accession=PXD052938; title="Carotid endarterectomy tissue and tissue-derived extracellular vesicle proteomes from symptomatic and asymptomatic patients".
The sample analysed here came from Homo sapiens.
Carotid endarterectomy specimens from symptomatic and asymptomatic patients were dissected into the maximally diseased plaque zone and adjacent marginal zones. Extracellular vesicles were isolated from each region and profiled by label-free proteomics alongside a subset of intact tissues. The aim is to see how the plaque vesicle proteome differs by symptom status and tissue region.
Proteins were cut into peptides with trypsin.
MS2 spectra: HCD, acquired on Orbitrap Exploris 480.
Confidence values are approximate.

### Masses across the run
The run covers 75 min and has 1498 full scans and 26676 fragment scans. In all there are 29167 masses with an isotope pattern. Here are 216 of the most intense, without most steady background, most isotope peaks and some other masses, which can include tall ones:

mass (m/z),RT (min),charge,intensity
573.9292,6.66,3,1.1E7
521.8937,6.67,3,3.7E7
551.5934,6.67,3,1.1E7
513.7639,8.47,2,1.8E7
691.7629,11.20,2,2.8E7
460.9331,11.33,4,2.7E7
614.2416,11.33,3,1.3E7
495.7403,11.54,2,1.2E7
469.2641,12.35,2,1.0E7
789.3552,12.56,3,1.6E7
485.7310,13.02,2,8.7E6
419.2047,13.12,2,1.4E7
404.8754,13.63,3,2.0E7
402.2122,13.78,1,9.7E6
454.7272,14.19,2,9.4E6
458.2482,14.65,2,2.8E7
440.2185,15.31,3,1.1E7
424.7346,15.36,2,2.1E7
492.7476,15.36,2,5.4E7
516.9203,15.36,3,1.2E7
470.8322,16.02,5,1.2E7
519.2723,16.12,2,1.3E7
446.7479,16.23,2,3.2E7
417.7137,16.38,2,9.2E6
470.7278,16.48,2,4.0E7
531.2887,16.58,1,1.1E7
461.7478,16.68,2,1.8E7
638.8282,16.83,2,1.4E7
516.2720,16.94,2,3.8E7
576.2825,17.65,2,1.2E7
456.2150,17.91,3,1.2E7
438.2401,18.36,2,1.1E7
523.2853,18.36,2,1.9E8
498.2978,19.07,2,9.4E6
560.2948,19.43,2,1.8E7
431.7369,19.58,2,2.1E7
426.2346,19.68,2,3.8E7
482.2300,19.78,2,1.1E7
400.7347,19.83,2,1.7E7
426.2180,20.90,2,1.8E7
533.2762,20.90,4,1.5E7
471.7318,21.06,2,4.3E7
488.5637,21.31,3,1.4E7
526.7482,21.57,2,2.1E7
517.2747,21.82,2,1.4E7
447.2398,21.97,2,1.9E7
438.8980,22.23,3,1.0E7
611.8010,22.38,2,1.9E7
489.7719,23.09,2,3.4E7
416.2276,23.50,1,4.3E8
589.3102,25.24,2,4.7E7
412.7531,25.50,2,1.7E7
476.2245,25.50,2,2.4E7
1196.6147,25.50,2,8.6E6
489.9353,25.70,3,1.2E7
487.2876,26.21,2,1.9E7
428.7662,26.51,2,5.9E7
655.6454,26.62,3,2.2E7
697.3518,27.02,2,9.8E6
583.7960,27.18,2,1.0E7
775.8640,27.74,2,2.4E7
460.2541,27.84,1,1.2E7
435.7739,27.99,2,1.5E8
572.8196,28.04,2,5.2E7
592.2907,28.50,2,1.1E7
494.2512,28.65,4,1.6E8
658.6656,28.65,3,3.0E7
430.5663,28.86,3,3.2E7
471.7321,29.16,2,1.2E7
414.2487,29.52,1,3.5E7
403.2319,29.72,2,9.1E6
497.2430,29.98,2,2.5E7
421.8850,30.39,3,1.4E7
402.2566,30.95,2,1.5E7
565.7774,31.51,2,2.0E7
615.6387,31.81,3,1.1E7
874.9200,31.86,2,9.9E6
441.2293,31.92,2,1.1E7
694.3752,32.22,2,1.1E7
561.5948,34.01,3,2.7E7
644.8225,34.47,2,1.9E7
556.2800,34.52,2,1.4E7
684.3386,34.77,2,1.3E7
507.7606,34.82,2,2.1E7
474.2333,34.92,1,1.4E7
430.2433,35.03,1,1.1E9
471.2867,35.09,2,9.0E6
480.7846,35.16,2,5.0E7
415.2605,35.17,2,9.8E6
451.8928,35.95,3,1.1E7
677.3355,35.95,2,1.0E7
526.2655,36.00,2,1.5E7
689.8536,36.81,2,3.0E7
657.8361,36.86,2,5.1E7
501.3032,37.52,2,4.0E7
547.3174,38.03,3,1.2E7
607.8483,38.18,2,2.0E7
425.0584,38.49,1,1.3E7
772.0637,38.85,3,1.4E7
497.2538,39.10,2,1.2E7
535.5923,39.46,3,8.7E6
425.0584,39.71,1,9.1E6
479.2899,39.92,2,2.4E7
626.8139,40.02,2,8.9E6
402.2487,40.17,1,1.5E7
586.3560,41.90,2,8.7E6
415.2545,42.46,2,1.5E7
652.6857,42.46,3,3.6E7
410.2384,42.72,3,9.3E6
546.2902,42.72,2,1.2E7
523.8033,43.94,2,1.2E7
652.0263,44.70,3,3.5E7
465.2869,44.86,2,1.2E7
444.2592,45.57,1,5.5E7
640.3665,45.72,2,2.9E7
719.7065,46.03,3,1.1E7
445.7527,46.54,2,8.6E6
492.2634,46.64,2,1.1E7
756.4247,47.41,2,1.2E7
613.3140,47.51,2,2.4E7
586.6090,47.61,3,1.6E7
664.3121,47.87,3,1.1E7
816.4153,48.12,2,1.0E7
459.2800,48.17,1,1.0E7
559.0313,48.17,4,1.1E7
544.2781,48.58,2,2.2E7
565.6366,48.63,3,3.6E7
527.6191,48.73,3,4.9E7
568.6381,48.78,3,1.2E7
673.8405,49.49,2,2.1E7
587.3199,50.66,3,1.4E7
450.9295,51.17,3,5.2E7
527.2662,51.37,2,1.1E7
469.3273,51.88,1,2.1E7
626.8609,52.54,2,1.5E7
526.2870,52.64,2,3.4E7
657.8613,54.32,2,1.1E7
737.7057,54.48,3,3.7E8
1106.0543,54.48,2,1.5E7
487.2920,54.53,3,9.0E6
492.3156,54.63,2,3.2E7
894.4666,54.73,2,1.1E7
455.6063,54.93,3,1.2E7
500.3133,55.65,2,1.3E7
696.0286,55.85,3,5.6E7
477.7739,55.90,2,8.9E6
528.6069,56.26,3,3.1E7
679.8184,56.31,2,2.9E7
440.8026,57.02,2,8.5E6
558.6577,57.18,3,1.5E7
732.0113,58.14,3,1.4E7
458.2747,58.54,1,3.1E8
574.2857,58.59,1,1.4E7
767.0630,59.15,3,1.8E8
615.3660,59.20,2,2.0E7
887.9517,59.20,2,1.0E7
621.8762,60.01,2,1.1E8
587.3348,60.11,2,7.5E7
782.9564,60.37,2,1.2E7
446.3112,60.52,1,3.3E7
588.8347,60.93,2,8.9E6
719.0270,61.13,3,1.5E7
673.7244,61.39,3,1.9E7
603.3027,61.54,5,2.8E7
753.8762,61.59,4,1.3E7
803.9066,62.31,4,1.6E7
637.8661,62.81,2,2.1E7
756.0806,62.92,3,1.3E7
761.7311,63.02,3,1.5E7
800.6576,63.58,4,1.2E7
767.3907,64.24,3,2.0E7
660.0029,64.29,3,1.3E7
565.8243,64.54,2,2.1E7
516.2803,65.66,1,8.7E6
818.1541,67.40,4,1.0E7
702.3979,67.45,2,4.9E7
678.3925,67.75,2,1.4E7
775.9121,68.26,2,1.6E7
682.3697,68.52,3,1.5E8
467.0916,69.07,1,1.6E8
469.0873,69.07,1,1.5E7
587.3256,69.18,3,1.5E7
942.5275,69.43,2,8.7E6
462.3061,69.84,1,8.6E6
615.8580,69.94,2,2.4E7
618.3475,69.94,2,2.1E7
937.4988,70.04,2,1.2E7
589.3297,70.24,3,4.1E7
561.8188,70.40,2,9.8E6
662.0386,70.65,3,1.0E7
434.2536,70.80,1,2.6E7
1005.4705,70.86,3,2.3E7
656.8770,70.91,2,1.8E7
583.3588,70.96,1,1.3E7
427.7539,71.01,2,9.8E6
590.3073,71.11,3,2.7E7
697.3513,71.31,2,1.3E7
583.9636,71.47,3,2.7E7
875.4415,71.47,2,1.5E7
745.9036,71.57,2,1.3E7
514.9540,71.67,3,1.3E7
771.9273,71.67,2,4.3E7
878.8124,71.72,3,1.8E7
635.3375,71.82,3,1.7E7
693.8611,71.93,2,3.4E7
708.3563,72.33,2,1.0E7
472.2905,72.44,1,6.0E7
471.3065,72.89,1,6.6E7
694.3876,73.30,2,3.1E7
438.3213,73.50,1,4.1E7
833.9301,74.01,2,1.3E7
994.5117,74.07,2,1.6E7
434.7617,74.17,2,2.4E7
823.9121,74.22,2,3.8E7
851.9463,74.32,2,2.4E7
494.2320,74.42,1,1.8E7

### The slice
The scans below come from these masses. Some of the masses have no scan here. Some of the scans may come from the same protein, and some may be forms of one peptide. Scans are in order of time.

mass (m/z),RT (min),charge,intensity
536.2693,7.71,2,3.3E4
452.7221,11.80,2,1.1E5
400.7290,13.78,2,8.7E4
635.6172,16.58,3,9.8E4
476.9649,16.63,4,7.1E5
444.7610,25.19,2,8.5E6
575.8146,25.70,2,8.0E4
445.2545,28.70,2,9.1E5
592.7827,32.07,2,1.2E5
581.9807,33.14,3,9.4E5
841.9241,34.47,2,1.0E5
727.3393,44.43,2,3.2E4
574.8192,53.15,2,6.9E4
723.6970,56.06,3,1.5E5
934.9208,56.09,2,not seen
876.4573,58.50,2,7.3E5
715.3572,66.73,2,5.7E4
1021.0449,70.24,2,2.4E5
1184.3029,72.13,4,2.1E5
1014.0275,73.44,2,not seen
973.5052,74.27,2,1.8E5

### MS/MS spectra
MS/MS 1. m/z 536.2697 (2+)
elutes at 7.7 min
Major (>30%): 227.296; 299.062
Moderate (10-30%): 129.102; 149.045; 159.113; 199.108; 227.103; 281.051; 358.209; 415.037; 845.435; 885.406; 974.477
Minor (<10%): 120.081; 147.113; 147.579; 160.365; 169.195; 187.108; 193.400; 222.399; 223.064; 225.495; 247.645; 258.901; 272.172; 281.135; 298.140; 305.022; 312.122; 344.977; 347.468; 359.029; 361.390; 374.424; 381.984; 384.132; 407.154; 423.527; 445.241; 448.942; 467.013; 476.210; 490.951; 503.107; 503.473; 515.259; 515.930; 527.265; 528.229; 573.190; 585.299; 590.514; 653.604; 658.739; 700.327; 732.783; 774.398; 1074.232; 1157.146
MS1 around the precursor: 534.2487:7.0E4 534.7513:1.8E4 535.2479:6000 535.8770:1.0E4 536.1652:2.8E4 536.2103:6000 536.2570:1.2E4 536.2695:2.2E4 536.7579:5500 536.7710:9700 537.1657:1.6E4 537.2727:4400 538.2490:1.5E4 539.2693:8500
Fragment annotation: 147.11 = y1+ +K | 358.21 = y3+ +PN | 445.24 = y4+ +S | 774.40 = y7+ +TEV | 845.44 = y8+ +A | 974.48 = y9+ +E | 227.10 = b2+ +PE | 298.14 = b3+ +A | 528.23 = b5+ +TE | 129.10 = y1-H2O+ | 199.11 = a2+ | 527.27 = p-H2O++
Potential peptides: {"PEATEVSPNK": "99%"}
Source protein: Basal cell adhesion molecule (BCAM, P50895)

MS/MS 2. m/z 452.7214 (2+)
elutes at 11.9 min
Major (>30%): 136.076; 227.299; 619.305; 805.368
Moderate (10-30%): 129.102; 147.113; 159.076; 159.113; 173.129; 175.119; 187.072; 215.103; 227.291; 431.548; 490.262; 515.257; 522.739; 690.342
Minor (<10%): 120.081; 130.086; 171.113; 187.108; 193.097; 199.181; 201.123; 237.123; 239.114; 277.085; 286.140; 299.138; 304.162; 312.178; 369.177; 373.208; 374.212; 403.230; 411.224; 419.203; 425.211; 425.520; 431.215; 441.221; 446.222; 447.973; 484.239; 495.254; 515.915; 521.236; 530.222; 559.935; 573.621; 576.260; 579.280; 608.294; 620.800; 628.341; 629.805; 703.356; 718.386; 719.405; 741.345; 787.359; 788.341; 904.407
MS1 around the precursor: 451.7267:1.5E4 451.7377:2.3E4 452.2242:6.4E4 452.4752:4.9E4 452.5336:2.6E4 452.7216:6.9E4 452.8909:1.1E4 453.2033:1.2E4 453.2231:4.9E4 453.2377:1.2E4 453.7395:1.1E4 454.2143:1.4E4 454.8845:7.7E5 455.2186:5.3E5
Fragment annotation: 175.12 = y1+ +R | 304.16 = y2+ +E | 403.23 = y3+ +V | 490.26 = y4+ +S | 619.31 = y5+ +E | 690.34 = y6+ +A | 805.37 = y7+ +N[+0.9840] | 215.10 = b2+ +VN[+0.9840] | 286.14 = b3+ +A | 237.12 = y4-NH3++ | 787.36 = y7-H2O+ | 788.34 = y7-NH3+ | 187.11 = a2+
Potential peptides: {"VN[+0.9840]AESVER": "99%"}
Source protein: Tumor necrosis factor receptor superfamily member 11B (TNFRSF11B, O00300)

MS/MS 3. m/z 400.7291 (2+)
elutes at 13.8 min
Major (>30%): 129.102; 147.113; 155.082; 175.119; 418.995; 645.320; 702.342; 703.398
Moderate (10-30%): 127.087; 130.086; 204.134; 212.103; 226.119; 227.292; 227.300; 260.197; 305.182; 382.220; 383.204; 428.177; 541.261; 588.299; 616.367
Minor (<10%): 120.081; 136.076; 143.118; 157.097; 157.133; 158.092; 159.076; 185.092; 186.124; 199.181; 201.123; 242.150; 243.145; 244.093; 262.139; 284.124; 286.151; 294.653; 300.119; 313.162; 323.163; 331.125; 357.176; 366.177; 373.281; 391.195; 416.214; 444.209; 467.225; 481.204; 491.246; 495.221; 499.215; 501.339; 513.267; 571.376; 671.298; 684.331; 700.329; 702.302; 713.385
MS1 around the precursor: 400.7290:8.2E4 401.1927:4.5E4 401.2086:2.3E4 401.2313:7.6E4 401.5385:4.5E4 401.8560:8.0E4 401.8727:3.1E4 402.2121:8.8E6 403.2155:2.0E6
Fragment annotation: 147.11 = y1+ +K | 260.20 = y2+ +L | 373.28 = y3+ +I | 501.34 = y4+ +Q | 616.37 = y5+ +D | 703.40 = y6+ +S | 185.09 = b2+ +PS | 300.12 = b3+ +D | 428.18 = b4+ +Q | 541.26 = b5+ +I | 129.10 = y1-H2O+ | 130.09 = y1-NH3+ | 157.10 = a2+ | 513.27 = a5+ | 331.13 = int. SDQ | 357.18 = int. DQI | 444.21 = int. SDQI
Potential peptides: {"PSDQILK": "99%"}
Source protein: Tumor necrosis factor receptor superfamily member 11B (TNFRSF11B, O00300)

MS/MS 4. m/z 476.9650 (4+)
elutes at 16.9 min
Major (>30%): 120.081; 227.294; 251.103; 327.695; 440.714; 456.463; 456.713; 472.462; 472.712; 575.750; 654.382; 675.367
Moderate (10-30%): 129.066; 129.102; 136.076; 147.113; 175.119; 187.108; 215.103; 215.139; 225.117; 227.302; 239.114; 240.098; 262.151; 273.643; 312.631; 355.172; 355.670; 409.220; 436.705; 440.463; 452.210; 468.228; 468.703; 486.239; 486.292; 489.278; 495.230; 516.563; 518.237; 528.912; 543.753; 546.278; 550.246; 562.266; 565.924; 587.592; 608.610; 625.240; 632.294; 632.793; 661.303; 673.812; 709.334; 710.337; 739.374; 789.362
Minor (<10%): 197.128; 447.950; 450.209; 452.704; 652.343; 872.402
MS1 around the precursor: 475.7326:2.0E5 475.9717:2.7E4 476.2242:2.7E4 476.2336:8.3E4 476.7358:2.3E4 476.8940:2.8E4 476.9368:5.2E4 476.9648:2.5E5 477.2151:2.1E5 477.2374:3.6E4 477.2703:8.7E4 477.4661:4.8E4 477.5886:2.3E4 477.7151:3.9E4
Fragment annotation: 175.12 = y1+ +R | 262.15 = y2+ +S | 409.22 = y3+ +F | 546.28 = y4+ +H | 273.64 = y4++ | 661.30 = y5+ +D | 789.36 = y6+ +Q | 468.70 = y7++ +M[+15.9949] | 518.24 = y8++ +V | 575.75 = y9++ +D | 632.29 = y10++ +L | 516.56 = y12+++ +HM[+15.9949] | 550.25 = y13+++ +T | 495.23 = b4+ | 872.40 = y7-CH4SO+ | 436.71 = y7-CH4SO++ | 486.24 = y8-CH4SO++ | 543.75 = y9-CH4SO++ | 239.11 = b2-H2O+ | 240.10 = b2-NH3+ | 625.24 = b5-NH3+ | 312.63 = b5-H2O++ | 472.46 = p-H2O++++ | 472.71 = p-NH3++++ | 120.08 = immonium F | 632.79 = y10++ M+1
Potential peptides: {"QQTHM[+15.9949]LDVM[+15.9949]QDHFSR": "99%"}
Source protein: Clusterin (CLU, P10909)

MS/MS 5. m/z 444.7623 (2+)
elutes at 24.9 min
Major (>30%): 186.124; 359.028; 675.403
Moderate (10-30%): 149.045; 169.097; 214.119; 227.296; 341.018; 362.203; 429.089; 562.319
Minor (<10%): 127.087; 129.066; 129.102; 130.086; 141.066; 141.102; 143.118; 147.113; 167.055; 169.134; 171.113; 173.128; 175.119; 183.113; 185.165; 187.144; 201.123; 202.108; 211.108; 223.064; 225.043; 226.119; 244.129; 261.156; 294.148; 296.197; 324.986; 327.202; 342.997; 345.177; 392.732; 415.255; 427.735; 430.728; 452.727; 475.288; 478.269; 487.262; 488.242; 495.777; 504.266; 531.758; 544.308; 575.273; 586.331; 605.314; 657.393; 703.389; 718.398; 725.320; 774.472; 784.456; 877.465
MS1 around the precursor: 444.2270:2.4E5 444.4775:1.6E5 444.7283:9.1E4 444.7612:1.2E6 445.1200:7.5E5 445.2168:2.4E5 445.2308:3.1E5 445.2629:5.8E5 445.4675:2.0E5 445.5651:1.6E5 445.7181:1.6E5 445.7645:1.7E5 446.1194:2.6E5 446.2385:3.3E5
Fragment annotation: 147.11 = y1+ +K | 261.16 = y2+ +N | 362.20 = y3+ +T | 475.29 = y4+ +L | 562.32 = y5+ +S | 675.40 = y6+ +L | 774.47 = y7+ +V | 214.12 = b2+ +NV | 327.20 = b3+ +L | 129.10 = y1-H2O+ | 130.09 = y1-NH3+ | 244.13 = y2-NH3+ | 345.18 = y3-NH3+ | 544.31 = y5-H2O+ | 657.39 = y6-H2O+ | 186.12 = a2+ | 173.13 = int. LS-CO | 183.11 = int. LS-H2O | 201.12 = int. LS | 415.26 = int. LSLT
Potential peptides: {"NVLSLTNK": "99%"}
Source protein: Integrin beta-1 (ITGB1, P05556)

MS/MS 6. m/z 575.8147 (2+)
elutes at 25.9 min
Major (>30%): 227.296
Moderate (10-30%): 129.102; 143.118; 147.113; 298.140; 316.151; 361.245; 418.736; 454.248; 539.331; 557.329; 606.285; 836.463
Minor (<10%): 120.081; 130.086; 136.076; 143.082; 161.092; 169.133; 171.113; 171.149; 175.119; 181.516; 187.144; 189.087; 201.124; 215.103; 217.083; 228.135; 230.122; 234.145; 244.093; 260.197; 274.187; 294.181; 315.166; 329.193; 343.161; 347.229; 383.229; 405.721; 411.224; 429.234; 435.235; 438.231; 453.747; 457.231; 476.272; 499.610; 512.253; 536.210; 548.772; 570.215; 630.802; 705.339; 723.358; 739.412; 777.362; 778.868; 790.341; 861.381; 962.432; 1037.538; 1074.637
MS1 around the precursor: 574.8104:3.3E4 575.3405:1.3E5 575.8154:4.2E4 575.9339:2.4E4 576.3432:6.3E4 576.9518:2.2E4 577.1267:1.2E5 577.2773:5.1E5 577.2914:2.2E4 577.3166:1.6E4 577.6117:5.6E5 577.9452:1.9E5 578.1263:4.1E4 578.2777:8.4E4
Fragment annotation: 175.12 = y1+ +R | 329.19 = y3+ +PG | 539.33 = y5+ +PI | 739.41 = y7+ +AE | 836.46 = y8+ +P | 418.74 = y8++ | 1037.54 = y11+ +GGS | 171.11 = b2+ +LG | 228.14 = b3+ +G | 315.17 = b4+ +S | 143.12 = a2+
Potential peptides: {"LGGSPAEPIPGR": "99%"}
Source protein: Basal cell adhesion molecule (BCAM, P50895)

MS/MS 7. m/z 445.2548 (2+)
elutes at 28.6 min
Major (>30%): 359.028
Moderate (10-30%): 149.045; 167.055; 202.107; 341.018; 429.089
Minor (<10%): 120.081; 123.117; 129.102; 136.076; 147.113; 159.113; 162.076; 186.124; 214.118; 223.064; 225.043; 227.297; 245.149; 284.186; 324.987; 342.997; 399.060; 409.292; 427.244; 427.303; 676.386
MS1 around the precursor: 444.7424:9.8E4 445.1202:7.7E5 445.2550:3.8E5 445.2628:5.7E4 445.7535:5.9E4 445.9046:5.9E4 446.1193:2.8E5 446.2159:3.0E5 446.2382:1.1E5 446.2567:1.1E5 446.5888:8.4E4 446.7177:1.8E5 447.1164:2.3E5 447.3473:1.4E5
Fragment annotation: none
Potential peptides: no confident match

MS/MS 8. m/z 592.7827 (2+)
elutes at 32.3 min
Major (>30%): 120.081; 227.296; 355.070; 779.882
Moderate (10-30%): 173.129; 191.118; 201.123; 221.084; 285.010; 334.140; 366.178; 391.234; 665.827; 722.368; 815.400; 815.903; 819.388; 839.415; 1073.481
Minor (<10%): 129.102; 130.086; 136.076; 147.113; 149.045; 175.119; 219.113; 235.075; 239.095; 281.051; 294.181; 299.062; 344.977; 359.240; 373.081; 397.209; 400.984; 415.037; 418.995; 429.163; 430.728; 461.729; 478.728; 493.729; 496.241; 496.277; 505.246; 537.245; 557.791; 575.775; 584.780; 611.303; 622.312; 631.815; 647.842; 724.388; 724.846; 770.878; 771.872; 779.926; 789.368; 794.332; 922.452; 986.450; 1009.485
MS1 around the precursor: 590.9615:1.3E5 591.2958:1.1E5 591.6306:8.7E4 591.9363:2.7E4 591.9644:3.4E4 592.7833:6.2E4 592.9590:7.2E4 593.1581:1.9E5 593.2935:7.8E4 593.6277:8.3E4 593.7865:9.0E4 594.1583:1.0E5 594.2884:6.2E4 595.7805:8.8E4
Fragment annotation: 147.11 = y1+ +K | 294.18 = y2+ +F | 391.23 = y3+ +P | 819.39 = y7+ | 478.73 = y8++ +H | 366.18 = b3+ +DLH | 794.33 = b7+ | 129.10 = y1-H2O+ | 130.09 = y1-NH3+ | 201.12 = a2+ | 120.08 = immonium F
Potential peptides: {"DLHPN[+0.9840]TDPFK": "70%"}
Source protein: Cadherin-13 (CDH13, P55290), if the peptide is right

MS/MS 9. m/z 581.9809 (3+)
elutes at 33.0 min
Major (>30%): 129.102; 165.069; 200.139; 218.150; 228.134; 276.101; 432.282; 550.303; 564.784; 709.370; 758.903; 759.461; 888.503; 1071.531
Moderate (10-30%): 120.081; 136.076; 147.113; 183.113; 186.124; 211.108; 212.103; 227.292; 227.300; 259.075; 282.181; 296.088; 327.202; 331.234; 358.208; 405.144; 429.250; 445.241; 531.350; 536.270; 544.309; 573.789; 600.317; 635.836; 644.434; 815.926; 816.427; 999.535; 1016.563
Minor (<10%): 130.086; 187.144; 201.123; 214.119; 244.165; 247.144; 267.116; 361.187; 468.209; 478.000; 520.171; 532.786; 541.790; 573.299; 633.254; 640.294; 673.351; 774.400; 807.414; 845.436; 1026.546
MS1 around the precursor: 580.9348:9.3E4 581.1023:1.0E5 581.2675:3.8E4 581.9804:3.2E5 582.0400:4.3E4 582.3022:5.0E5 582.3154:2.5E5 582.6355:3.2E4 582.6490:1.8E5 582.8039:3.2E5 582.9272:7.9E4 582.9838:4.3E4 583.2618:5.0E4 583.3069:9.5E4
Relative to scan 1, the neutral mass is about 672.40 Da heavier. Recurring here: scan 1's y1+, y3+, y4+, y7+ and y8+.
Fragment annotation: 147.11 = y1+ +K | 358.21 = y3+ +PN | 445.24 = y4+ +S | 544.31 = y5+ +V | 673.35 = y6+ +E | 774.40 = y7+ +T | 845.44 = y8+ +A | 1071.53 = y10+ +PE | 536.27 = y10++ | 600.32 = y11++ +K | 635.84 = y12++ +A | 709.37 = y13++ +F | 758.90 = y14++ +V | 815.93 = y15++ +N | 228.13 = b2+ +LN | 327.20 = b3+ +V | 129.10 = y1-H2O+ | 130.09 = y1-NH3+ | 214.12 = y4-H2O++ | 807.41 = y15-NH3++ | 211.11 = b2-NH3+ | 200.14 = a2+ | 361.19 = int. NVF | 120.08 = immonium F | 816.43 = y15++ M+1
Potential peptides: {"LNVFAKPEATEVSPNK": "99%"}
Source protein: Basal cell adhesion molecule (BCAM, P50895)
Looks chimeric with: M[+15.9949]QEDLVTLAK, charge 2, m/z 582.30; its peaks: 218.15 = y2+ | 276.10 = b2+ | 331.23 = y3+ | 405.14 = b3+ | 432.28 = y4+ | 520.17 = b4+ | 531.35 = y5+ | 633.25 = b5+ | 644.43 = y6+ | 759.46 = y7+ | 888.50 = y8+ | 1016.56 = y9+

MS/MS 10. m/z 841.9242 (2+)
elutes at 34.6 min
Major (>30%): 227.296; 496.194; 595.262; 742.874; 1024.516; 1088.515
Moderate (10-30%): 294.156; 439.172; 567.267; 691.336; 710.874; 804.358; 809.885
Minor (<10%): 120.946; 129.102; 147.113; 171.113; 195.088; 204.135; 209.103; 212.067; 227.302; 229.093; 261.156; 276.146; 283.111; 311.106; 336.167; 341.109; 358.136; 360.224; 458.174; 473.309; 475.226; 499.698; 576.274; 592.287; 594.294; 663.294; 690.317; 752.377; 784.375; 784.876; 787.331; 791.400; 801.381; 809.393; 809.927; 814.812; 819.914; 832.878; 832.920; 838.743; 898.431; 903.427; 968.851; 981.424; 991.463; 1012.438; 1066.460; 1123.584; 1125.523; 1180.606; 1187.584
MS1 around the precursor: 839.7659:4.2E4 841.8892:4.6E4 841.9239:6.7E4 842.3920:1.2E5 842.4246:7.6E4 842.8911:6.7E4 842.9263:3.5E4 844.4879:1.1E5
Fragment annotation: 147.11 = y1+ +K | 204.14 = y2+ +G | 261.16 = y3+ +G | 360.22 = y4+ +V | 473.31 = y5+ +I | 742.87 = y14++ | 791.40 = y15++ +P | 336.17 = b3+ +TPH | 499.70 = b9++ | 129.10 = y1-H2O+ | 710.87 = y14-CH4SO++ | 171.11 = a2+ | 809.93 = p-CH4SO++ | 832.92 = p-H2O++
Potential peptides: {"TPHAEDM[+15.9949]AELVIVGGK": "99%"}
Source protein: Cadherin-13 (CDH13, P55290)

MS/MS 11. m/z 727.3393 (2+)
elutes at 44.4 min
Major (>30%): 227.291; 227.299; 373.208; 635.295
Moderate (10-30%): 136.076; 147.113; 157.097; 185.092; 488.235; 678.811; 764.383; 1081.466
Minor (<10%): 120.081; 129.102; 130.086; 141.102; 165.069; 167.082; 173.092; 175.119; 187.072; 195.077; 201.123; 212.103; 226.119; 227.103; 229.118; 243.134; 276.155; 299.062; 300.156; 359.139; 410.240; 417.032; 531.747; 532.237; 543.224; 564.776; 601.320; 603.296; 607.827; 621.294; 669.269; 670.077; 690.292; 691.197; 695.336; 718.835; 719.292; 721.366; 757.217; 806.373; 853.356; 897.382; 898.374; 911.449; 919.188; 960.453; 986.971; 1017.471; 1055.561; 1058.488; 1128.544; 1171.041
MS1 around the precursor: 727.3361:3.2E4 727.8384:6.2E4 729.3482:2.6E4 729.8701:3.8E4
Fragment annotation: 147.11 = y1+ +K | 276.16 = y2+ +E | 373.21 = y3+ +P | 488.24 = y4+ +D | 601.32 = y5+ +I | 764.38 = y6+ +Y | 911.45 = y7+ +F | 1058.49 = y8+ +M[+15.9949] | 635.30 = y10++ +PN | 678.81 = y11++ +S | 185.09 = b2+ +PS | 543.22 = b5+ +PNM[+15.9949] | 690.29 = b6+ +F | 853.36 = b7+ +Y | 1081.47 = b9+ +ID | 129.10 = y1-H2O+ | 130.09 = y1-NH3+ | 603.30 = y10-CH4SO++ | 167.08 = b2-H2O+ | 1017.47 = b9-CH4SO+ | 157.10 = a2+ | 695.34 = p-CH4SO++ | 201.12 = int. ID-CO | 212.10 = int. PN | 227.10 = int. PE | 229.12 = int. ID | 359.14 = int. PNM[+15.9949] | 669.27 = int. PNM[+15.9949]FY | 120.08 = immonium F | 136.08 = immonium Y
Potential peptides: {"PSPNM[+15.9949]FYIDPEK": "99%"}
Source protein: Cadherin-13 (CDH13, P55290)

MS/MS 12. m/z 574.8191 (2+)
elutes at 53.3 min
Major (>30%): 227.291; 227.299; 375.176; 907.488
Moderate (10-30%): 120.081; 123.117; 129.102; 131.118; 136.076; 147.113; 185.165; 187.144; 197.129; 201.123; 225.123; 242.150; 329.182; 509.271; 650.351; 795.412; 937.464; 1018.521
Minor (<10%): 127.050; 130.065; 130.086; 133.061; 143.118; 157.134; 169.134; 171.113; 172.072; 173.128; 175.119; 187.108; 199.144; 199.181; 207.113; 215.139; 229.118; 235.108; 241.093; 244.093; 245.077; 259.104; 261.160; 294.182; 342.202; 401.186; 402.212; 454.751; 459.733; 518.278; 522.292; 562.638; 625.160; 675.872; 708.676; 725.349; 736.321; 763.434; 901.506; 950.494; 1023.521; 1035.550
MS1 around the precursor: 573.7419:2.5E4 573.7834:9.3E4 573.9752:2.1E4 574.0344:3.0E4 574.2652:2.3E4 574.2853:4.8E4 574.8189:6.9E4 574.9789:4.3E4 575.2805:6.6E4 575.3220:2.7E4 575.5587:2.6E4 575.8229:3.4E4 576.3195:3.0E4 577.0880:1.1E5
Fragment annotation: 147.11 = y1+ +K | 294.18 = y2+ +F | 522.29 = y4+ +DI | 650.35 = y5+ +Q | 763.43 = y6+ +L | 907.49 = y8+ +GS | 1035.55 = y9+ +Q | 518.28 = y9++ | 242.15 = b2+ +IQ | 129.10 = y1-H2O+ | 130.09 = y1-NH3+ | 1018.52 = y9-NH3+ | 509.27 = y9-H2O++ | 225.12 = b2-NH3+ | 725.35 = b7-NH3+ | 329.18 = int. SLQ | 120.08 = immonium F
Potential peptides: {"IQGSLQDIFK": "99%"}
Source protein: Cadherin-13 (CDH13, P55290)

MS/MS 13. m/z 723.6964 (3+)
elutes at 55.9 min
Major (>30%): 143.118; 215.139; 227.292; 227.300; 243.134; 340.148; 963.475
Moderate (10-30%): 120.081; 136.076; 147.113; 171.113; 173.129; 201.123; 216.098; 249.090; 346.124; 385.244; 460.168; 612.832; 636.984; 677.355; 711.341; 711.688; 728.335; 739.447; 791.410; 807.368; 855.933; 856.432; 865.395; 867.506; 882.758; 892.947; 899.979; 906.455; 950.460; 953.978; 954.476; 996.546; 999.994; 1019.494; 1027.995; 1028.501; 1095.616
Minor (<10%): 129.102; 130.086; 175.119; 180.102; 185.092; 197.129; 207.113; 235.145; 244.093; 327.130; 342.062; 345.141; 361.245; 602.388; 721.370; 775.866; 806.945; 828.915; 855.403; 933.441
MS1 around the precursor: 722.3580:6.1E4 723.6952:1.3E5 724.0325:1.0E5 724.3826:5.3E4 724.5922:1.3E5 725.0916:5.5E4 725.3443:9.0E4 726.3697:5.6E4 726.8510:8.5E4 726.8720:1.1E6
Fragment annotation: none
Potential peptides: unidentified

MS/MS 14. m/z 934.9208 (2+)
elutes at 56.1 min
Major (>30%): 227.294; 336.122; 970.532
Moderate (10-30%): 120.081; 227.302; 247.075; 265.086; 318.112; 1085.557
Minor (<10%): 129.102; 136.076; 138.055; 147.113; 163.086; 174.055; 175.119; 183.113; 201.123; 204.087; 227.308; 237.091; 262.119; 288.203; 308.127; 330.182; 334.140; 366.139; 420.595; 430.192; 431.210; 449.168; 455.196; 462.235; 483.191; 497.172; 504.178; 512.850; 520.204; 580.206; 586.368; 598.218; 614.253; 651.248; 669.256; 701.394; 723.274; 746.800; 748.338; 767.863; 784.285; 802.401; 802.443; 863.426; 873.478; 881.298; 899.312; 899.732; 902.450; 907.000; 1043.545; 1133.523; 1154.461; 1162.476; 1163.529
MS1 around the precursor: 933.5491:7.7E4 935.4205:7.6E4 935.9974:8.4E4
Fragment annotation: 175.12 = y1+ +R | 288.20 = y2+ +L | 586.37 = y5+ +NAL | 701.39 = y6+ +D | 802.44 = y7+ +T | 873.48 = y8+ +A | 970.53 = y9+ +P | 1085.56 = y10+ +D | 265.09 = b2+ +M[+31.9898]T | 336.12 = b3+ +A | 483.19 = b4+ +F | 598.22 = b5+ +D | 669.26 = b6+ +A | 784.29 = b7+ +D | 899.31 = b8+ +D | 247.08 = b2-H2O+ | 318.11 = b3-H2O+ | 580.21 = b5-H2O+ | 651.25 = b6-H2O+ | 881.30 = b8-H2O+ | 237.09 = a2+ | 308.13 = a3+ | 455.20 = a4+ | 334.14 = int. AFD | 449.17 = int. FDAD | 120.08 = immonium F
Potential peptides: {"M[+31.9898]TAFDADDPATDNALLR": "90%"}
Source protein: Cadherin-13 (CDH13, P55290)

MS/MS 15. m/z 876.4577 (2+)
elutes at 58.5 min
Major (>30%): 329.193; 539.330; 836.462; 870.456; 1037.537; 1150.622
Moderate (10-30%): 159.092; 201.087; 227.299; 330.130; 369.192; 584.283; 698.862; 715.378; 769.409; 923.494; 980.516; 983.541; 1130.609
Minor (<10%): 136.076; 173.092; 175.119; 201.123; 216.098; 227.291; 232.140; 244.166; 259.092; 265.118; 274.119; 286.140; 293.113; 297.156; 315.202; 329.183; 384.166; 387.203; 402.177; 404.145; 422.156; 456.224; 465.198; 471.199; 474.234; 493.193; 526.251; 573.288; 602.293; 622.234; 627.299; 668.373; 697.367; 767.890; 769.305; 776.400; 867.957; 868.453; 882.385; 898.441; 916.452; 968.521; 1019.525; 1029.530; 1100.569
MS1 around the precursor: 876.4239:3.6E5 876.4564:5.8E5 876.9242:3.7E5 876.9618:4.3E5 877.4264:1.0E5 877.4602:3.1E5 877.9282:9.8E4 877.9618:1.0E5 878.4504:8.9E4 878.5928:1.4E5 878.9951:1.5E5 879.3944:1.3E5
Against scan 6, this peptide measures about 601.29 Da heavier. Shared peaks include that scan's y1+, y3+, y5+, y8+ and y11+. Shifted by that mass: that scan's b4+ to 916.45 (b9+ here).
Fragment annotation: 175.12 = y1+ +R | 232.14 = y2+ +G | 329.19 = y3+ +P | 539.33 = y5+ +PI | 668.37 = y6+ +E | 836.46 = y8+ +PA | 923.49 = y9+ +S | 980.52 = y10+ +G | 1037.54 = y11+ +G | 1150.62 = y12+ +L | 776.40 = y15++ +WSQ | 201.12 = b2+ +LS | 387.20 = b3+ +W | 474.23 = b4+ +S | 602.29 = b5+ +Q | 715.38 = b6+ +L | 916.45 = b9+ +GGS | 1019.53 = y11-H2O+ | 767.89 = y15-NH3++ | 369.19 = b3-H2O+ | 456.22 = b4-H2O+ | 584.28 = b5-H2O+ | 697.37 = b6-H2O+ | 898.44 = b9-H2O+ | 216.10 = int. SQ | 274.12 = int. SW | 329.18 = int. SQL | 384.17 = int. WSQ-H2O | 402.18 = int. WSQ | 159.09 = immonium W
Potential peptides: {"LSWSQLGGSPAEPIPGR": "99%"}
Source protein: Basal cell adhesion molecule (BCAM, P50895)
Looks chimeric with: AEEYEFLTPVEEAPK, charge 2, m/z 876.42; its peaks: 201.09 = b2+ | 244.17 = y2+ | 315.20 = y3+ | 330.13 = b3+ | 493.19 = b4+ | 573.29 = y5+ | 622.23 = b5+ | 769.31 = b6+ | 769.41 = y7+ | 870.46 = y8+ | 882.39 = b7+ | 983.54 = y9+ | 1130.61 = y10+

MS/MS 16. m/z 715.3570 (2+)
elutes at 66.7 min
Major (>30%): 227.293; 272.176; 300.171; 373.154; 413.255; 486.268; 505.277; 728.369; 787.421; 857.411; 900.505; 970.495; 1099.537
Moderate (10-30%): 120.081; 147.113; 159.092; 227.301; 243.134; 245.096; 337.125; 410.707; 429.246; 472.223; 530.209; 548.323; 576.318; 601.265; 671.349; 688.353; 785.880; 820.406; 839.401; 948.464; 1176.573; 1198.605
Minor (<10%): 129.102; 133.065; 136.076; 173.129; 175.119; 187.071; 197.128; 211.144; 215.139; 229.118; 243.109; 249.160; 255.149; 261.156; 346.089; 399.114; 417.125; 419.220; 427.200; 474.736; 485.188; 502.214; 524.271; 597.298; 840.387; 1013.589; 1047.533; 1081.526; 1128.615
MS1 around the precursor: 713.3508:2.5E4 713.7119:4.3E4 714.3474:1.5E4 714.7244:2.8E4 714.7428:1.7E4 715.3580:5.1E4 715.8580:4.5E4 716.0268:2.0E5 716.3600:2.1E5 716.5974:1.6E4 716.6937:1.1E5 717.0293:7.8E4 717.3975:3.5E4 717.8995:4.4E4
Fragment annotation: 175.12 = y1+ +R | 688.35 = y5+ | 787.42 = y6+ +V | 900.51 = y7+ +I | 1013.59 = y8+ +I | 1128.62 = y9+ +D | 187.07 = b2+ +AN[+0.9840] | 417.13 = b4+ +DD | 530.21 = b5+ +I | 399.11 = b4-H2O+ | 502.21 = a5+ | 159.09 = immonium W
Potential peptides: {"AN[+0.9840]DDIIVNWVNR": "90%"}
Source protein: Plastin-3 (PLS3, P13797)

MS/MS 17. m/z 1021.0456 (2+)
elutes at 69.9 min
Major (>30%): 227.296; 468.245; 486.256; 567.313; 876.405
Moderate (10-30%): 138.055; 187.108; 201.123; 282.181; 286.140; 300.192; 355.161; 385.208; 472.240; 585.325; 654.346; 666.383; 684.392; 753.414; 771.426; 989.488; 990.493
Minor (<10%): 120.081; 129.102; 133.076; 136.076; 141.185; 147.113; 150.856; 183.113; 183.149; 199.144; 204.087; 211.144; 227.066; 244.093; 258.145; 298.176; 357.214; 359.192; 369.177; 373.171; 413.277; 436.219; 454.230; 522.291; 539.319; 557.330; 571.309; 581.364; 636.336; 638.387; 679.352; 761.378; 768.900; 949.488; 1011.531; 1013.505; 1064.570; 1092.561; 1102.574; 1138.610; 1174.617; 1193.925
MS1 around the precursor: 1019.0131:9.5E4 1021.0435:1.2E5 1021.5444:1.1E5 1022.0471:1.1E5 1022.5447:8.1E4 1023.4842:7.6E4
Fragment annotation: 761.38 = y6+ | 876.41 = y7+ +D | 989.49 = y8+ +L | 1102.57 = y9+ +L | 679.35 = y12++ +SPA | 286.14 = b3+ +GDI | 385.21 = b4+ +V | 486.26 = b5+ +T | 585.33 = b6+ +V | 684.39 = b7+ +V | 771.43 = b8+ +S | 244.09 = y2-H2O+ | 468.25 = b5-H2O+ | 567.31 = b6-H2O+ | 666.38 = b7-H2O+ | 753.41 = b8-H2O+ | 258.15 = a3+ | 357.21 = a4+ | 557.33 = a6+ | 183.11 = int. VT-H2O | 187.11 = int. VS | 199.14 = int. VV | 201.12 = int. VT | 282.18 = int. PAL | 300.19 = int. VTV | 413.28 = int. IVTV | 990.49 = y8+ M+1
Potential peptides: {"GDIVTVVSPALLDRETLEN": "99%"}
Source protein: Cadherin-13 (CDH13, P55290)

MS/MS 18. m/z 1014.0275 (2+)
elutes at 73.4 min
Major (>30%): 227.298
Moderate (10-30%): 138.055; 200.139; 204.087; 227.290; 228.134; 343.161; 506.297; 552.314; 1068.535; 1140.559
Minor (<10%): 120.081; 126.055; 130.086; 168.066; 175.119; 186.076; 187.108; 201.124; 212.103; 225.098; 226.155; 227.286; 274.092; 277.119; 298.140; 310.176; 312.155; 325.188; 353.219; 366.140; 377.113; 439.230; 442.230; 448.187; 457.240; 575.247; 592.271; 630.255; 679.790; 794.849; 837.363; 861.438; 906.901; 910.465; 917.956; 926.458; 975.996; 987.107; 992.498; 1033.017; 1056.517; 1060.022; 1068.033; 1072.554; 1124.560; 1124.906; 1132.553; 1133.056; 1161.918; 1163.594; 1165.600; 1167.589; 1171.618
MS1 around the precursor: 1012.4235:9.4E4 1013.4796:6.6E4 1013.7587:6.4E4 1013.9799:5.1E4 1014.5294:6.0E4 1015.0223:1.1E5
Fragment annotation: 310.18 = y2+ +YK | 506.30 = y4+ +PV | 910.47 = y7+ +EFQ | 1140.56 = y9+ +TE | 228.13 = b2+ +NI | 457.24 = b4+ +QT | 130.09 = y1-NH3+ | 439.23 = b4-H2O+ | 552.31 = b5-H2O+ | 200.14 = a2+ | 325.19 = int. QPV | 120.08 = immonium F
Potential peptides: {"NIQTIFAVTEEFQPVYK": "85%"}
Source protein: Integrin beta-1 (ITGB1, P05556)

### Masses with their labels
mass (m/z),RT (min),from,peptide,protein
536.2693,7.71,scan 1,PEATEVSPNK,BCAM
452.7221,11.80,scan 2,VN[+0.9840]AESVER,TNFRSF11B
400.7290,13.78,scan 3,PSDQILK,TNFRSF11B
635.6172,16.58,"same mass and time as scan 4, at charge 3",QQTHM[+15.9949]LDVM[+15.9949]QDHFSR,CLU
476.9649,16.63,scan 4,QQTHM[+15.9949]LDVM[+15.9949]QDHFSR,CLU
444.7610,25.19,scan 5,NVLSLTNK,ITGB1
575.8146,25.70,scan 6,LGGSPAEPIPGR,BCAM
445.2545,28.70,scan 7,unknown,-
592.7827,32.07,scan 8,DLHPN[+0.9840]TDPFK (uncertain),"CDH13, if the peptide is right"
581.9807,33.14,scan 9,LNVFAKPEATEVSPNK,BCAM
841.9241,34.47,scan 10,TPHAEDM[+15.9949]AELVIVGGK,CDH13
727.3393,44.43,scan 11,PSPNM[+15.9949]FYIDPEK,CDH13
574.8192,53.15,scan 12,IQGSLQDIFK,CDH13
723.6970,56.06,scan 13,unknown,-
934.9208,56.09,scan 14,M[+31.9898]TAFDADDPATDNALLR,CDH13
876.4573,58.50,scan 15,LSWSQLGGSPAEPIPGR,BCAM
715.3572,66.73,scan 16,AN[+0.9840]DDIIVNWVNR,PLS3
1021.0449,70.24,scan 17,GDIVTVVSPALLDRETLEN,CDH13
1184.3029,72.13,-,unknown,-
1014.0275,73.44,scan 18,NIQTIFAVTEEFQPVYK,ITGB1
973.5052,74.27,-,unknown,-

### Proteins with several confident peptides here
- Scans 1, 6, 9 and 15: 4 peptides of Basal cell adhesion molecule (BCAM, P50895). These scans cover residues 141-156 and 483-499 of its 628 residues.
- Scans 2 and 3: 2 peptides of Tumor necrosis factor receptor superfamily member 11B (TNFRSF11B, O00300). These scans cover residues 232-239 and 321-327 of its 401 residues.
- Scans 5 and 18: 2 peptides of Integrin beta-1 (ITGB1, P05556). These scans cover residues 221-228 and 330-346 of its 798 residues.
- Scans 10, 11, 12, 14 and 17: 5 peptides of Cadherin-13 (CDH13, P55290). These scans cover residues 100-115, 117-126, 267-283 and 294-324 of its 713 residues. Scan 8 may belong here too.